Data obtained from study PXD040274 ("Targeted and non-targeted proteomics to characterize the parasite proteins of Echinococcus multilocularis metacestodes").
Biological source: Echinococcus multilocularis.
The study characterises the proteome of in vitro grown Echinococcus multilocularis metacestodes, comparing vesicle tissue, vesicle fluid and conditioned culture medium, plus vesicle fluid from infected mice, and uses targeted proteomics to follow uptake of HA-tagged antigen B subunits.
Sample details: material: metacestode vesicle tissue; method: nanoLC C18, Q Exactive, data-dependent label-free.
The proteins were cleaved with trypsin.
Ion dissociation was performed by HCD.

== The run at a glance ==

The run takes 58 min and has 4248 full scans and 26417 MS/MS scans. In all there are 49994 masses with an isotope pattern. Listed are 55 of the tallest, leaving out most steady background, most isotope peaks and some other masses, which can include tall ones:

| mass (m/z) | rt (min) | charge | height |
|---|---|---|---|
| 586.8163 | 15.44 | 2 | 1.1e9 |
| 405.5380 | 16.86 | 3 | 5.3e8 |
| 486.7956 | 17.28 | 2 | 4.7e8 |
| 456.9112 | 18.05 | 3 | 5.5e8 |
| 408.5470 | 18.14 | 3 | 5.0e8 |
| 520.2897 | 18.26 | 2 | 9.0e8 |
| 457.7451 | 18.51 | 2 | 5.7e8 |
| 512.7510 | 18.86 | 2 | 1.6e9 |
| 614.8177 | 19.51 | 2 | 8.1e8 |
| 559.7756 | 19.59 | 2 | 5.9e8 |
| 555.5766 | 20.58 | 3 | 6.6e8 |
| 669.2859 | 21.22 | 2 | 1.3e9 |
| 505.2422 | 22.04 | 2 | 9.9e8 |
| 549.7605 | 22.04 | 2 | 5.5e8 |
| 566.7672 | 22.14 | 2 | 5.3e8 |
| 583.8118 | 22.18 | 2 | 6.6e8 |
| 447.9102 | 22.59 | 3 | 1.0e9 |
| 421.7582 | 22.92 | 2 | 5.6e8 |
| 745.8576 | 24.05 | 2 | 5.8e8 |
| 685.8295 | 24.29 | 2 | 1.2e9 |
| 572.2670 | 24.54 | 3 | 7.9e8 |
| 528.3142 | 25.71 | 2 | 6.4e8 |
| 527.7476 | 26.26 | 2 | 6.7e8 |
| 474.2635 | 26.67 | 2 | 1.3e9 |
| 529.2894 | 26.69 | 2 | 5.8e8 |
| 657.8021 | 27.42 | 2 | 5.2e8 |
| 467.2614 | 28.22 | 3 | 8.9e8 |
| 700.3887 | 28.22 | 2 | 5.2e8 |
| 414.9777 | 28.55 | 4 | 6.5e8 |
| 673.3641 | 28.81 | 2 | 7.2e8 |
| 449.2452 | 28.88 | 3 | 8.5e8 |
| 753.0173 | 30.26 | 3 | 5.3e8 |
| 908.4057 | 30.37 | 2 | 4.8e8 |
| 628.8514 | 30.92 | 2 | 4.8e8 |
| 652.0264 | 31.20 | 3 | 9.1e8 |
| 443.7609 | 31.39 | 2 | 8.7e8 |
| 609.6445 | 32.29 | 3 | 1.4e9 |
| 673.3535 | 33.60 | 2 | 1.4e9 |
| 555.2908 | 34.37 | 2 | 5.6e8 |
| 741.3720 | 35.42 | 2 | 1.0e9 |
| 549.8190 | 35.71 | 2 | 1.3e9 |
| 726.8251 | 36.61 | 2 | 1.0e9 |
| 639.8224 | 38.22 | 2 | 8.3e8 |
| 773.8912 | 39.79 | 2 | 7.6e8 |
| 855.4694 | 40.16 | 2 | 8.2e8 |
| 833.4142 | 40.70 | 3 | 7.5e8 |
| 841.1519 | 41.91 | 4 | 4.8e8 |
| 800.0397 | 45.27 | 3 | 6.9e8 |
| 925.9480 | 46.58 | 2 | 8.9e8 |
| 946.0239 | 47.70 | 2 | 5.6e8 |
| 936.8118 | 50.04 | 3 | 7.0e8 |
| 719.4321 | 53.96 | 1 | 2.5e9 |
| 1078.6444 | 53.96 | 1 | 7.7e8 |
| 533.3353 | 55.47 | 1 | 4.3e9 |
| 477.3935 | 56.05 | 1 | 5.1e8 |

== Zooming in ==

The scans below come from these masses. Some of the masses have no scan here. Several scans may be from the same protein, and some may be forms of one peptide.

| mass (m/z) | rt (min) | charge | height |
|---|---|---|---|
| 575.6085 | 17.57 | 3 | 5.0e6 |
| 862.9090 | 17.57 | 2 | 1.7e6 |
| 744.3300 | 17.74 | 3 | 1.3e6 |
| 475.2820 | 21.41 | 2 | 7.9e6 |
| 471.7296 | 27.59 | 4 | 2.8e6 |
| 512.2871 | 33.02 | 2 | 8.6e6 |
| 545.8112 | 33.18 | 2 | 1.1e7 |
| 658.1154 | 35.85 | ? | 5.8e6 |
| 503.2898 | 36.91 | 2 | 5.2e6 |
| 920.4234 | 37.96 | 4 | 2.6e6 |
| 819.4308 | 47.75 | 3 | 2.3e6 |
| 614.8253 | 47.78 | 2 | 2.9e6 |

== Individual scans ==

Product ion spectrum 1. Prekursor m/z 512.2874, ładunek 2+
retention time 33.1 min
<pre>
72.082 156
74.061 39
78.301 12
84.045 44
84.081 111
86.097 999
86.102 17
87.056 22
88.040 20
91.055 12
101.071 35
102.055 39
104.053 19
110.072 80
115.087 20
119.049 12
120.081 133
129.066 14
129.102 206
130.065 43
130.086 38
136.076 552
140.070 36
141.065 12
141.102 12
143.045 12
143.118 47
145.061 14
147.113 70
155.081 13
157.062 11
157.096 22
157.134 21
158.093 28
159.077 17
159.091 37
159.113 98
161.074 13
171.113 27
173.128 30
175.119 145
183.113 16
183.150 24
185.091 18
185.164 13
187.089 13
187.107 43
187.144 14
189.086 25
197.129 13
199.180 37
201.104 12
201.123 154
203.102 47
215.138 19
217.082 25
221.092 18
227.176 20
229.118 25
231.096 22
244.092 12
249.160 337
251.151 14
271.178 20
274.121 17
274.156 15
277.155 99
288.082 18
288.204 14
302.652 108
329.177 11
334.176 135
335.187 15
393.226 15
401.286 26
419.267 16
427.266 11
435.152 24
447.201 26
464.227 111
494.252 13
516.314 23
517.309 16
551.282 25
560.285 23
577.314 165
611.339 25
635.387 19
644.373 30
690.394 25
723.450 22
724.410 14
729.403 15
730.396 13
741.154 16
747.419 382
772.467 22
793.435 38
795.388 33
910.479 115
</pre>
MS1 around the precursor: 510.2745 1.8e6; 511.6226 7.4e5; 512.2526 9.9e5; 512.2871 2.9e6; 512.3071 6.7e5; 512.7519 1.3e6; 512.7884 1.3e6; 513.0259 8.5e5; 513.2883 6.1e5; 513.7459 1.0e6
Fragment annotation:
y1	175.119
y4	464.227
y5	577.314
y6	690.394
y7	747.419
y8	910.479
b2	277.155
b3	334.176
y1-NH3	158.093
y4-NH3	447.201
y5-NH3	560.285
y7-H2O	729.403
y7-NH3	730.396
a2	249.160
GT-H2O internal	141.065
GI-CO internal	143.118
GT internal	159.077
GI internal	171.113
IL-CO internal	199.180
YG internal	221.092
IL internal	227.176
immonium T	74.061
immonium L/I	86.097
immonium M	104.053
immonium Y	136.076
Best hit: IYGILGTMR
ID confidence: very strong
From: Phosphatidylinositol-3-phosphatase SAC1 (EmuJ_001151400, A0A068YNK7)

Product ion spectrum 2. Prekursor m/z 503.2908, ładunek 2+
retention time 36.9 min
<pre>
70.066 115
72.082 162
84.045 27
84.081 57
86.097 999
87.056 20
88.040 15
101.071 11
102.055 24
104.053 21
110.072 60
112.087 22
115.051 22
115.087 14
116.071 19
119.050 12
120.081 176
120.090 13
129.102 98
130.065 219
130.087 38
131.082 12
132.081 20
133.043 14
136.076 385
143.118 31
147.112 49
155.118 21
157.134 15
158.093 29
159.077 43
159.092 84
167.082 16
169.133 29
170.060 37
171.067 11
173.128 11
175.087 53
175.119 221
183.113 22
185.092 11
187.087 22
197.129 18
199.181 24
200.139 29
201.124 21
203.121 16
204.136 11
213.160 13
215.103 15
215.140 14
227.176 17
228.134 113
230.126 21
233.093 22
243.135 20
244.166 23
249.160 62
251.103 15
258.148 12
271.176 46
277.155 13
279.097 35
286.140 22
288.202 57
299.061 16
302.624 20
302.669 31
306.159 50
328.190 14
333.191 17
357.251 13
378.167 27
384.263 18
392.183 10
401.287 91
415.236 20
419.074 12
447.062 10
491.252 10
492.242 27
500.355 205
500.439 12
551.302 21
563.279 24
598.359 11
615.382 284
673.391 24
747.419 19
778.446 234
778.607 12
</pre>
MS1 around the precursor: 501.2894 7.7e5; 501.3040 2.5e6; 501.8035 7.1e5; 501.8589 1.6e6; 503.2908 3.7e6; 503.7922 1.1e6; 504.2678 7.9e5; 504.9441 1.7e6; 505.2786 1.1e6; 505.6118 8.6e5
Fragment annotation:
y1	175.119
y2	288.202
y3	401.287
y4	500.355
y5	615.382
y6	778.446
b2	115.051
b3	228.134
y1-NH3	158.093
y2-NH3	271.176
y3-NH3	384.263
y5-NH3	598.359
a2	87.056
a3	200.139
LL-CO internal	199.181
VL internal	213.160
DV internal	215.103
LL internal	227.176
LY-CO internal	249.160
YD-CO internal	251.103
LY internal	277.155
YD internal	279.097
YDV internal	378.167
LYD internal	392.183
LYDV internal	491.252
immonium V	72.082
immonium L/I	86.097
immonium D	88.040
immonium R-NH3	112.087
immonium Y	136.076
Best hit: GGLYDVLLR
ID confidence: very strong
From: SEC23 interacting protein (EmuJ_000751600, A0A068Y9P4)

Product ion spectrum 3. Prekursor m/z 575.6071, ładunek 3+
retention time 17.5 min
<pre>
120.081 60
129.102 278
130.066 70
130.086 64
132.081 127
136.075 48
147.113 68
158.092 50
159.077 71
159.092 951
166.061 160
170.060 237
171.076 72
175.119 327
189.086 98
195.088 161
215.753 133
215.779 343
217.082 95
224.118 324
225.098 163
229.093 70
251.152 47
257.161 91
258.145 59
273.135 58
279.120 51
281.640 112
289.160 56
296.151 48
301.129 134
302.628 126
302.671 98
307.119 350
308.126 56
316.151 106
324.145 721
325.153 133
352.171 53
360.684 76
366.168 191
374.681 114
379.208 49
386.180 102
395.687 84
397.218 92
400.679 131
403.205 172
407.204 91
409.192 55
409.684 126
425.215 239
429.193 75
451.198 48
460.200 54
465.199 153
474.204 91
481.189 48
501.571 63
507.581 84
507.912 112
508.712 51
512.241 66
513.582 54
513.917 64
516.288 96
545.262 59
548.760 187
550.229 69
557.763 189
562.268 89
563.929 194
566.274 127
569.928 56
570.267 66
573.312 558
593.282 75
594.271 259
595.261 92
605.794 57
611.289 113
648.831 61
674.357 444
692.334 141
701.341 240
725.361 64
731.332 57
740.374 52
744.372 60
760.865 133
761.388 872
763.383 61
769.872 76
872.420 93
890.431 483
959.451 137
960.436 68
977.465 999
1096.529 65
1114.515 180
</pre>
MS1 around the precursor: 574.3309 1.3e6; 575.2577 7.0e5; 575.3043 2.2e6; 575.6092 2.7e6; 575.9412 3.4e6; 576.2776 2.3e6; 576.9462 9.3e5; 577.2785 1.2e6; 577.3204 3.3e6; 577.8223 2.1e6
Fragment annotation:
y1	175.119
y2	289.160
y3	403.205
y4	516.288
y5	573.312
y6	674.357
y7	761.388
y8	890.431
y9	977.465
y10	1114.515
y10++	557.763
y13++	701.341
y14++	769.872
y14+++	513.582
b2	324.145
b5	611.289
b6++	374.681
y1-NH3	158.092
y3-NH3	386.180
y7-NH3	744.372
y8-H2O	872.420
y9-H2O	959.451
y9-NH3	960.436
y10-H2O	1096.529
y10-H2O++	548.760
y11-NH3++	605.794
y13-H2O++	692.334
y14-H2O++	760.865
b5-H2O	593.282
b7-H2O++	409.192
a2	296.151
prec-NH3+++	569.928
TG internal	159.077
ST-H2O internal	171.076
ST internal	189.086
SE internal	217.082
HS internal	225.098
NN internal	229.093
LH internal	251.152
HSSL internal	425.215
immonium W	159.092
y14+++ 13C	513.917
prec-NH3+++ 13C	570.267
Best hit: WHSSLHSESTGINNR
ID confidence: very strong
From: SEC23 interacting protein (EmuJ_000751600, A0A068Y9P4)

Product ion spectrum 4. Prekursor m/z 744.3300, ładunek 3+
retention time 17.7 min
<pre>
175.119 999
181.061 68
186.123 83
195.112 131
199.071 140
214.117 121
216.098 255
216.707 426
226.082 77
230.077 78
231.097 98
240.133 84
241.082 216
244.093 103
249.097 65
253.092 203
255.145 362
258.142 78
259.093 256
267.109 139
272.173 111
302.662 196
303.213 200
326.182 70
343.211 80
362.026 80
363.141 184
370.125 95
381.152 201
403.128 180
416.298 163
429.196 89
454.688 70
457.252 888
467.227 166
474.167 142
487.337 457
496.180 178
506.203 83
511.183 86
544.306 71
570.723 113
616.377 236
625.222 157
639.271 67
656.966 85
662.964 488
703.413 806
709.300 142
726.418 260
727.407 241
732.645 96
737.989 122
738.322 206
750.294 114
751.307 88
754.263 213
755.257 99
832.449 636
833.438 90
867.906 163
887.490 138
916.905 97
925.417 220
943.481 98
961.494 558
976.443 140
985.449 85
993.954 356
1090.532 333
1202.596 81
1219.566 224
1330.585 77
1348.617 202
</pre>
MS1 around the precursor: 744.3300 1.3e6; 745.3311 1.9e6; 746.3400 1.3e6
Fragment annotation:
y1	175.119
y2	303.213
y3	416.298
y4	487.337
y5	616.377
y6	703.413
y7	832.449
y8	961.494
y9	1090.532
y10	1219.566
y11	1348.617
y14++	867.906
y15++	925.417
y16++	993.954
y16+++	662.964
b2	244.093
b3	381.152
b4	496.180
b5	625.222
b6	754.263
b8++	506.203
b9++	570.723
y8-H2O	943.481
y15-NH3++	916.905
b2-H2O	226.082
b3-H2O	363.141
a2	216.098
prec-H2O+++	737.989
prec-NH3+++	738.322
EE-CO internal	231.097
EK-H2O internal	240.133
EE-H2O internal	241.082
EH-H2O internal	249.097
HD internal	253.092
EK internal	258.142
EE internal	259.093
EH internal	267.109
Best hit: NEHDEEKEEEEESEAIKR via the M+1 peak
ID confidence: very strong
From: SEC23 interacting protein (EmuJ_000751600, A0A068Y9P4)

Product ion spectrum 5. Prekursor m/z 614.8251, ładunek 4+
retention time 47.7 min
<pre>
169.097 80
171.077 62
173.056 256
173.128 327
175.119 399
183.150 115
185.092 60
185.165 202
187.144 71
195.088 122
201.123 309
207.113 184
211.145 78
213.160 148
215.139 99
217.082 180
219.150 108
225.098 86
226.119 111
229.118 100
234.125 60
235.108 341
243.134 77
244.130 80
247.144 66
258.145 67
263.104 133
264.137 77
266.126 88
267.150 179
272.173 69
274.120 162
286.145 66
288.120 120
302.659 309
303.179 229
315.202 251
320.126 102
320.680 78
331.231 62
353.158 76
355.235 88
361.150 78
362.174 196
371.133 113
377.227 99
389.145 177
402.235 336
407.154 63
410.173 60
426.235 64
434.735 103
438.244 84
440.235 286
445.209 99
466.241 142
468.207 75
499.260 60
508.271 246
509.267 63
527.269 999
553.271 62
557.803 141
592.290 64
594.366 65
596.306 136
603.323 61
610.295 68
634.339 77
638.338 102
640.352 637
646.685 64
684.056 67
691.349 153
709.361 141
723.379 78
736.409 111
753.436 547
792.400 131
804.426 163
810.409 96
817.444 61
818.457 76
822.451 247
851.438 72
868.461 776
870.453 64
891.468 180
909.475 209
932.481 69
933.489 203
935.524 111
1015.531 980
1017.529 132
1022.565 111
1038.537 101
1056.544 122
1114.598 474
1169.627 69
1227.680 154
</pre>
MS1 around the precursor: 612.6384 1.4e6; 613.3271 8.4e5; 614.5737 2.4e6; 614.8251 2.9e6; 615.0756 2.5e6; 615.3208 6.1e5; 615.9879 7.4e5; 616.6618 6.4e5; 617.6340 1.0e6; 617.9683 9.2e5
Fragment annotation:
y1	175.119
y2	303.179
y3	440.235
y4	527.269
y4++	264.137
y5	640.352
y5++	320.680
y6	753.436
y6++	377.227
y7	868.461
y7++	434.735
y8	1015.531
y8++	508.271
y9	1114.598
y9++	557.803
y10	1227.680
y16+++	603.323
b2	173.056
b3	320.126
b4	407.154
y6-NH3	736.409
y7-NH3	851.438
y8-H2O++	499.260
b4-H2O	389.145
SI-CO internal	173.128
VI-CO internal	185.165
GH internal	195.088
SI internal	201.123
FS-CO internal	207.113
VI internal	213.160
VF-CO internal	219.150
HS internal	225.098
GSV-H2O internal	226.119
DL internal	229.118
FS internal	235.108
GSV internal	244.130
VF internal	247.144
SLG internal	258.145
DF internal	263.104
HQ internal	266.126
SHQ internal	353.158
VFD internal	362.174
LSHQ internal	466.241
Best hit: GDFSIAGHSLGSVIVFDLLSHQR via the M+1 peak
ID confidence: very strong
From: SEC23 interacting protein (EmuJ_000751600, A0A068Y9P4)

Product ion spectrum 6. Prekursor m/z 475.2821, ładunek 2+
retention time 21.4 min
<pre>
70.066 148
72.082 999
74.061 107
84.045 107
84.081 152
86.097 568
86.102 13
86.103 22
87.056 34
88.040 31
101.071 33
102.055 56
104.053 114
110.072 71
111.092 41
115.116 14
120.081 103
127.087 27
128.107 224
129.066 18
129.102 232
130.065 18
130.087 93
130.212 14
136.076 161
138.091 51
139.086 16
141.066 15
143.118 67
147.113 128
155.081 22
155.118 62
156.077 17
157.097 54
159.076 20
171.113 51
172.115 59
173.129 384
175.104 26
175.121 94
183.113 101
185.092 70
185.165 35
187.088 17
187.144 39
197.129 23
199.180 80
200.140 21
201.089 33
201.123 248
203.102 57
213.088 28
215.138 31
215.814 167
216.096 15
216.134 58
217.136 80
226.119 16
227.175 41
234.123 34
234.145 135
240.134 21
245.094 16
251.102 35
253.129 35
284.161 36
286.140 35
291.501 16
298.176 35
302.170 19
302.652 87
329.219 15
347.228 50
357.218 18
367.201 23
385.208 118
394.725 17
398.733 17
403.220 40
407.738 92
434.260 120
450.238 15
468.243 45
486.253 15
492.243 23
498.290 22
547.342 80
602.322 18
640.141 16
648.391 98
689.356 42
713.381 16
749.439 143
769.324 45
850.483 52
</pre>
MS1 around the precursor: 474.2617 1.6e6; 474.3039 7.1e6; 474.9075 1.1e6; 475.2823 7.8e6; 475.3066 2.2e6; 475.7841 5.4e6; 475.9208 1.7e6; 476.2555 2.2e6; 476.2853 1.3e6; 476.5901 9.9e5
Fragment annotation:
y1	147.113
y2	234.145
y3	347.228
y4	434.260
y5	547.342
y6	648.391
y7	749.439
y8	850.483
b2	201.123
b3	302.170
b4	403.220
y1-H2O	129.102
y1-NH3	130.087
y2-H2O	216.134
y3-H2O	329.219
b2-H2O	183.113
b3-H2O	284.161
b4-H2O	385.208
b5-H2O	498.290
a2	173.129
TT-H2O internal	185.092
TL-CO internal	187.144
TL-H2O internal	197.129
TT internal	203.102
TL internal	215.138
immonium V	72.082
immonium T	74.061
immonium K-NH3	84.081
immonium L/I	86.097
Best hit: VTTTLSISK
ID confidence: very strong
From: Phosphatidylinositol-3-phosphatase SAC1 (EmuJ_001151400, A0A068YNK7)

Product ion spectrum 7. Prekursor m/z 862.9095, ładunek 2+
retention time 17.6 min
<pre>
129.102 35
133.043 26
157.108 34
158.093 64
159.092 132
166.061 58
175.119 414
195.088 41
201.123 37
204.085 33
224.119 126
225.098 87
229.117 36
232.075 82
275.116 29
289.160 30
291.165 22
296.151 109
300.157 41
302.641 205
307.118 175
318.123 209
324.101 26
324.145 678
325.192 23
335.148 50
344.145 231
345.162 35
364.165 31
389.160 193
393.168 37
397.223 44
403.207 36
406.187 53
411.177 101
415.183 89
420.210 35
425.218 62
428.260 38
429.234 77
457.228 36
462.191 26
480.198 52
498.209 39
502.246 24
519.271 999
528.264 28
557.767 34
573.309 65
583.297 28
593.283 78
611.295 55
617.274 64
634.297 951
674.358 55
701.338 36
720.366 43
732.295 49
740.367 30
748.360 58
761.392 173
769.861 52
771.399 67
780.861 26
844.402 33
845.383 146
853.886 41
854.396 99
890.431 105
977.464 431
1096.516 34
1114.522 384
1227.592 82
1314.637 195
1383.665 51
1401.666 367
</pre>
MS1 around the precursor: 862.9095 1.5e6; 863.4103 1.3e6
The same neutral mass as scan 3, at another charge and at about the same time. Shared peaks include that scan's y6, y7, y8, y9, y10, y10++, y13++ and y14++.
Fragment annotation:
y1	175.119
y2	289.160
y3	403.207
y5	573.309
y6	674.358
y7	761.392
y8	890.431
y9	977.464
y10	1114.522
y10++	557.767
y12	1314.637
y13	1401.666
y13++	701.338
y14++	769.861
b2	324.145
b3	411.177
b4	498.209
b5	611.295
y1-H2O	157.108
y1-NH3	158.093
y10-H2O	1096.516
y13-H2O	1383.665
b3-H2O	393.168
b4-H2O	480.198
b5-H2O	593.283
a2	296.151
a5	583.297
prec-NH3++	854.396
SL internal	201.123
HS internal	225.098
immonium W	159.092
Best hit: WHSSLHSESTGINNR
ID confidence: very strong
From: SEC23 interacting protein (EmuJ_000751600, A0A068Y9P4)

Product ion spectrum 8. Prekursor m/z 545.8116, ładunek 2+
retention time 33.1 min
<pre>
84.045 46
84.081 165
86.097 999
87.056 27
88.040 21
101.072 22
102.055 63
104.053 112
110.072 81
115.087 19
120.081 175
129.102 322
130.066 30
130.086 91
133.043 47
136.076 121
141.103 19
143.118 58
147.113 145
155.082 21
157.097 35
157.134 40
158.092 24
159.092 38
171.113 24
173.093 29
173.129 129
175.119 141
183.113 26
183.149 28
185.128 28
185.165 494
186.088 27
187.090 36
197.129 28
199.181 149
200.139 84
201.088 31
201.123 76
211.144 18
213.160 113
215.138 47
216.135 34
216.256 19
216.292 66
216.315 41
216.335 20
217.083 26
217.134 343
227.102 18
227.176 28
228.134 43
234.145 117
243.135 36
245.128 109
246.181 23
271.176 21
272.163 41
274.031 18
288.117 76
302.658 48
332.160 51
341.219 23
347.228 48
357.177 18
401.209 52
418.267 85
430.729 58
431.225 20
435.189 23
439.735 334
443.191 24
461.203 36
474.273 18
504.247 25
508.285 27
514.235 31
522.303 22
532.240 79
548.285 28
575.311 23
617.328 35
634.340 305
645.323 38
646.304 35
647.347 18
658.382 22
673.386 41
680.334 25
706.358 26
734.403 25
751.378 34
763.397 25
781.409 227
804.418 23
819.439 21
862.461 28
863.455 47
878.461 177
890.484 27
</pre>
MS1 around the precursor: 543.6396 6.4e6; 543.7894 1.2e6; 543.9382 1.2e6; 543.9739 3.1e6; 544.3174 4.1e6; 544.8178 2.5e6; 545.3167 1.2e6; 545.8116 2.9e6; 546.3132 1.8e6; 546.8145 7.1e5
Fragment annotation:
y1	147.113
y2	234.145
y3	347.228
y4	418.267
y6	634.340
y7	781.409
y8	878.461
y8++	439.735
b2	213.160
y1-H2O	129.102
y1-NH3	130.086
y2-H2O	216.135
y7-H2O	763.397
y8-H2O++	430.729
y8-NH3++	431.225
a2	185.165
AL-CO internal	157.134
EA-CO internal	173.093
LS-CO internal	173.129
LS-H2O internal	183.113
LP-CO internal	183.149
AL internal	185.128
EA internal	201.088
LS internal	201.123
LP internal	211.144
SE internal	217.083
PF-CO internal	217.134
PF internal	245.128
ALS internal	272.163
SEA internal	288.117
PFS internal	332.160
FSEA internal	435.189
PFSE internal	461.203
PFSEA internal	532.240
PFSEAL internal	645.323
immonium E-H2O	84.045
immonium K-NH3	84.081
immonium L/I	86.097
immonium E	102.055
immonium F	120.081
Best hit: VLPFSEALSK
ID confidence: strong
From: SEC23 interacting protein (EmuJ_000751600, A0A068Y9P4)

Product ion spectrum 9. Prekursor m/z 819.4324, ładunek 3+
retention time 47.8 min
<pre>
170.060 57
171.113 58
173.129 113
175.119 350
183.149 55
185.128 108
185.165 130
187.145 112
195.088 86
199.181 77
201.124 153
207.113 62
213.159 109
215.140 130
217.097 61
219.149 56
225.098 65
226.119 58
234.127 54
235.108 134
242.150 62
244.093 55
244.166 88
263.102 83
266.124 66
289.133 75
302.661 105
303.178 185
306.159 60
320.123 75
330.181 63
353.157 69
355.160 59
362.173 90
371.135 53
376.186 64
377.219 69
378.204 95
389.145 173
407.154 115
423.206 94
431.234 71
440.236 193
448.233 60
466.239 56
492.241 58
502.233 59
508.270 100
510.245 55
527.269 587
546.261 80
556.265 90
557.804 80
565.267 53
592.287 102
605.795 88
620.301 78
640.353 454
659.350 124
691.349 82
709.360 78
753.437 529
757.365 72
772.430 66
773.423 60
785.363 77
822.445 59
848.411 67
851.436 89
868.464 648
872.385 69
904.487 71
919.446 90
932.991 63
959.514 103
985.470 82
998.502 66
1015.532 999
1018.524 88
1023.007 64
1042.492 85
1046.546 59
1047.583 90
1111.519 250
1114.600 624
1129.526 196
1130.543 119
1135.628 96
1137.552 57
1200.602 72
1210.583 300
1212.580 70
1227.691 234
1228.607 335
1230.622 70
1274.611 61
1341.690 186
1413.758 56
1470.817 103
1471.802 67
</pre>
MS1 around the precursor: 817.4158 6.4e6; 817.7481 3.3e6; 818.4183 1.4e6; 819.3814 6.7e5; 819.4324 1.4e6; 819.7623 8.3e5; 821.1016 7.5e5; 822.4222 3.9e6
Fragment annotation:
y1	175.119
y2	303.178
y3	440.236
y4	527.269
y5	640.353
y6	753.437
y6++	377.219
y7	868.464
y8	1015.532
y8++	508.270
y9	1114.600
y9++	557.804
y10	1227.691
y13	1470.817
y16++	904.487
y17++	932.991
b3	320.123
b4	407.154
b8	785.363
b9	872.385
b10	985.470
b11	1042.492
b12	1129.526
b12++	565.267
b13	1228.607
b14	1341.690
y3-NH3	423.206
y4-NH3	510.245
y7-NH3	851.436
y8-NH3	998.502
y18-H2O++	959.514
b4-H2O	389.145
b5-H2O	502.233
b12-H2O	1111.519
b12-H2O++	556.265
b13-H2O	1210.583
b13-H2O++	605.795
a8	757.365
a13	1200.602
LG internal	171.113
SI-CO internal	173.129
IA internal	185.128
VI-CO internal	185.165
GH internal	195.088
SI internal	201.124
FS-CO internal	207.113
VI internal	213.159
FS-H2O internal	217.097
HS internal	225.098
FS internal	235.108
IAG internal	242.150
DF internal	263.102
HQ internal	266.124
SHQ internal	353.157
VFD internal	362.173
FDL internal	376.186
LSHQ internal	466.239
Best hit: GDFSIAGHSLGSVIVFDLLSHQR via the M+1 peak
ID confidence: very strong
From: SEC23 interacting protein (EmuJ_000751600, A0A068Y9P4)

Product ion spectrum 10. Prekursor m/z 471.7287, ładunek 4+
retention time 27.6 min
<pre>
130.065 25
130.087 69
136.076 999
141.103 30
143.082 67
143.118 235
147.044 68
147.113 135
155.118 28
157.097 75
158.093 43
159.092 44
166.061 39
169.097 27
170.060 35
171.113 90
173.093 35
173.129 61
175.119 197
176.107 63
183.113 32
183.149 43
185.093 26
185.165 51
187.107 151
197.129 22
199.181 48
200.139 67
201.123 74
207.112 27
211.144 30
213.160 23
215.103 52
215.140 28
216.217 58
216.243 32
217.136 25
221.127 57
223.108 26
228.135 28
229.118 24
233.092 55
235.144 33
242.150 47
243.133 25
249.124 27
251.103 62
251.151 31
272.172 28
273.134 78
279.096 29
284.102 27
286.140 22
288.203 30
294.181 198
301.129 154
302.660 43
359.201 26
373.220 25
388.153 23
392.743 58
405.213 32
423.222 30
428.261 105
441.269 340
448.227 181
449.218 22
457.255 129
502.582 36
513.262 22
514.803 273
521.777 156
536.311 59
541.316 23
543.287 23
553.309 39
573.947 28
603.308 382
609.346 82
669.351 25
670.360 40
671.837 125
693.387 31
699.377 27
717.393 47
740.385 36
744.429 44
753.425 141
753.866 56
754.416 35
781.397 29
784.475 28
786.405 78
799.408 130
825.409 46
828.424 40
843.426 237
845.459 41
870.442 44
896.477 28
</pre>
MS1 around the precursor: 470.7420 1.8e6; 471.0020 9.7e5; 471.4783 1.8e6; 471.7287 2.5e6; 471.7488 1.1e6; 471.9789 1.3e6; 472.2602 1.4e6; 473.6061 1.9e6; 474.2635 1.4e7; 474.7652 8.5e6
Fragment annotation:
y1	175.119
y3	373.220
y8++	457.255
y9++	521.777
y10++	603.308
y11++	671.837
y11+++	448.227
y12+++	502.582
y14+++	573.947
b2	279.096
y1-NH3	158.093
y5-NH3	609.346
y6-NH3	740.385
y8-NH3	896.477
y9-NH3++	513.262
a2	251.103
EGV internal	286.140
immonium Y	136.076
Best hit: YDVYHYEGVMPRPTR via the M+1 peak
ID confidence: very strong
From: Phosphatidylinositol-3-phosphatase SAC1 (EmuJ_001151400, A0A068YNK7)

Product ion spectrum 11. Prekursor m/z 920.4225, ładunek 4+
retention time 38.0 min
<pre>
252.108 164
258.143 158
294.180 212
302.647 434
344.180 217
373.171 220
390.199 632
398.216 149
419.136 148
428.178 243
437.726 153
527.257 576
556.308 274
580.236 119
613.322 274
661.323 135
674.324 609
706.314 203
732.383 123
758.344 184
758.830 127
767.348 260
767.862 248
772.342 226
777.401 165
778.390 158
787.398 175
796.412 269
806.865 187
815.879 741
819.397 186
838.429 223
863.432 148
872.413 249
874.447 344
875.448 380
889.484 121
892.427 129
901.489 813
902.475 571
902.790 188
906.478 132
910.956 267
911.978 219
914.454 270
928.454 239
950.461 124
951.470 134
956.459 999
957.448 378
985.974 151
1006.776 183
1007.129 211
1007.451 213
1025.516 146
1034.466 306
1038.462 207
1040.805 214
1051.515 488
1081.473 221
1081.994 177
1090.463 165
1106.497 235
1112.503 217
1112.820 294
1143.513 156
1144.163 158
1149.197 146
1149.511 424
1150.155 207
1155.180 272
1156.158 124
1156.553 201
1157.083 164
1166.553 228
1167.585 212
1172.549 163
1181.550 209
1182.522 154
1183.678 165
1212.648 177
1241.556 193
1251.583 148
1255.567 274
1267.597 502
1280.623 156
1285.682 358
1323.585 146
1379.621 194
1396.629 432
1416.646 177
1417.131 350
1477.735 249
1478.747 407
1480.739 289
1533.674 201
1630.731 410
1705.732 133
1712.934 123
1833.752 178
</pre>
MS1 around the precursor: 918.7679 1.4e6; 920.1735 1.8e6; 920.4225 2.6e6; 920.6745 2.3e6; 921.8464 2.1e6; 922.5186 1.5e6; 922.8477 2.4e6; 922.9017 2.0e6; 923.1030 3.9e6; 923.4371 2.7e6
Fragment annotation:
y3	390.199
y4	527.257
y5	674.324
y6	787.398
y7	950.461
y8	1051.515
y9	1166.553
y10	1267.597
y11	1396.629
y12	1533.674
y12++	767.348
y13	1630.731
y13++	815.879
y14++	872.413
y18++	1081.473
y20++	1181.550
y22++	1323.585
y24++	1416.646
y25+++	1006.776
y29+++	1155.180
b3	344.180
y2-H2O	258.143
y3-NH3	373.171
y9-NH3	1149.511
y11-NH3	1379.621
y12-H2O++	758.344
y12-NH3++	758.830
y13-H2O++	806.865
y20-H2O++	1172.549
IFH internal	398.216
SSED internal	419.136
PHETD internal	580.236
y7 13C	951.470
Best hit: TLETNTWGEHFSLSSEDLPHETDTYIFHNEK via the M+1 peak
ID confidence: strong
From: SEC23 interacting protein (EmuJ_000751600, A0A068Y9P4)

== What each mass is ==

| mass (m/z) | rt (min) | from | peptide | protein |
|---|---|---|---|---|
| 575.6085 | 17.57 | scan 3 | WHSSLHSESTGINNR | SEC23 interacting protein (A0A068Y9P4) |
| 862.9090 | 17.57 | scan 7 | WHSSLHSESTGINNR | SEC23 interacting protein (A0A068Y9P4) |
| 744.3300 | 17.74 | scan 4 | NEHDEEKEEEEESEAIKR via the M+1 peak | SEC23 interacting protein (A0A068Y9P4) |
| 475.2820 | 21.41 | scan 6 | VTTTLSISK | Phosphatidylinositol-3-phosphatase SAC1 (A0A068YNK7) |
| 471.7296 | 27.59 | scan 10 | YDVYHYEGVMPRPTR via the M+1 peak | Phosphatidylinositol-3-phosphatase SAC1 (A0A068YNK7) |
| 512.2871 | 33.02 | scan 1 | IYGILGTMR | Phosphatidylinositol-3-phosphatase SAC1 (A0A068YNK7) |
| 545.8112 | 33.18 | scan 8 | VLPFSEALSK | SEC23 interacting protein (A0A068Y9P4) |
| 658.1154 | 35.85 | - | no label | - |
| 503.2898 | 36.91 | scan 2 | GGLYDVLLR | SEC23 interacting protein (A0A068Y9P4) |
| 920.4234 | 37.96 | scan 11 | TLETNTWGEHFSLSSEDLPHETDTYIFHNEK via the M+1 peak | SEC23 interacting protein (A0A068Y9P4) |
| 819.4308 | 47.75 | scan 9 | GDFSIAGHSLGSVIVFDLLSHQR via the M+1 peak | SEC23 interacting protein (A0A068Y9P4) |
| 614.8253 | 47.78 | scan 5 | GDFSIAGHSLGSVIVFDLLSHQR via the M+1 peak | SEC23 interacting protein (A0A068Y9P4) |

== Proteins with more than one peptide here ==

- Scans 1, 6 and 10: 3 peptides of Phosphatidylinositol-3-phosphatase SAC1 (EmuJ_001151400, A0A068YNK7). These scans cover residues 22-54 of its 626 residues.
- Scans 2, 3, 4, 5, 7, 8, 9 and 11: 6 peptides of SEC23 interacting protein (EmuJ_000751600, A0A068Y9P4). These scans cover residues 229-237, 271-280, 289-319, 417-431, 490-512 and 735-752 of its 959 residues.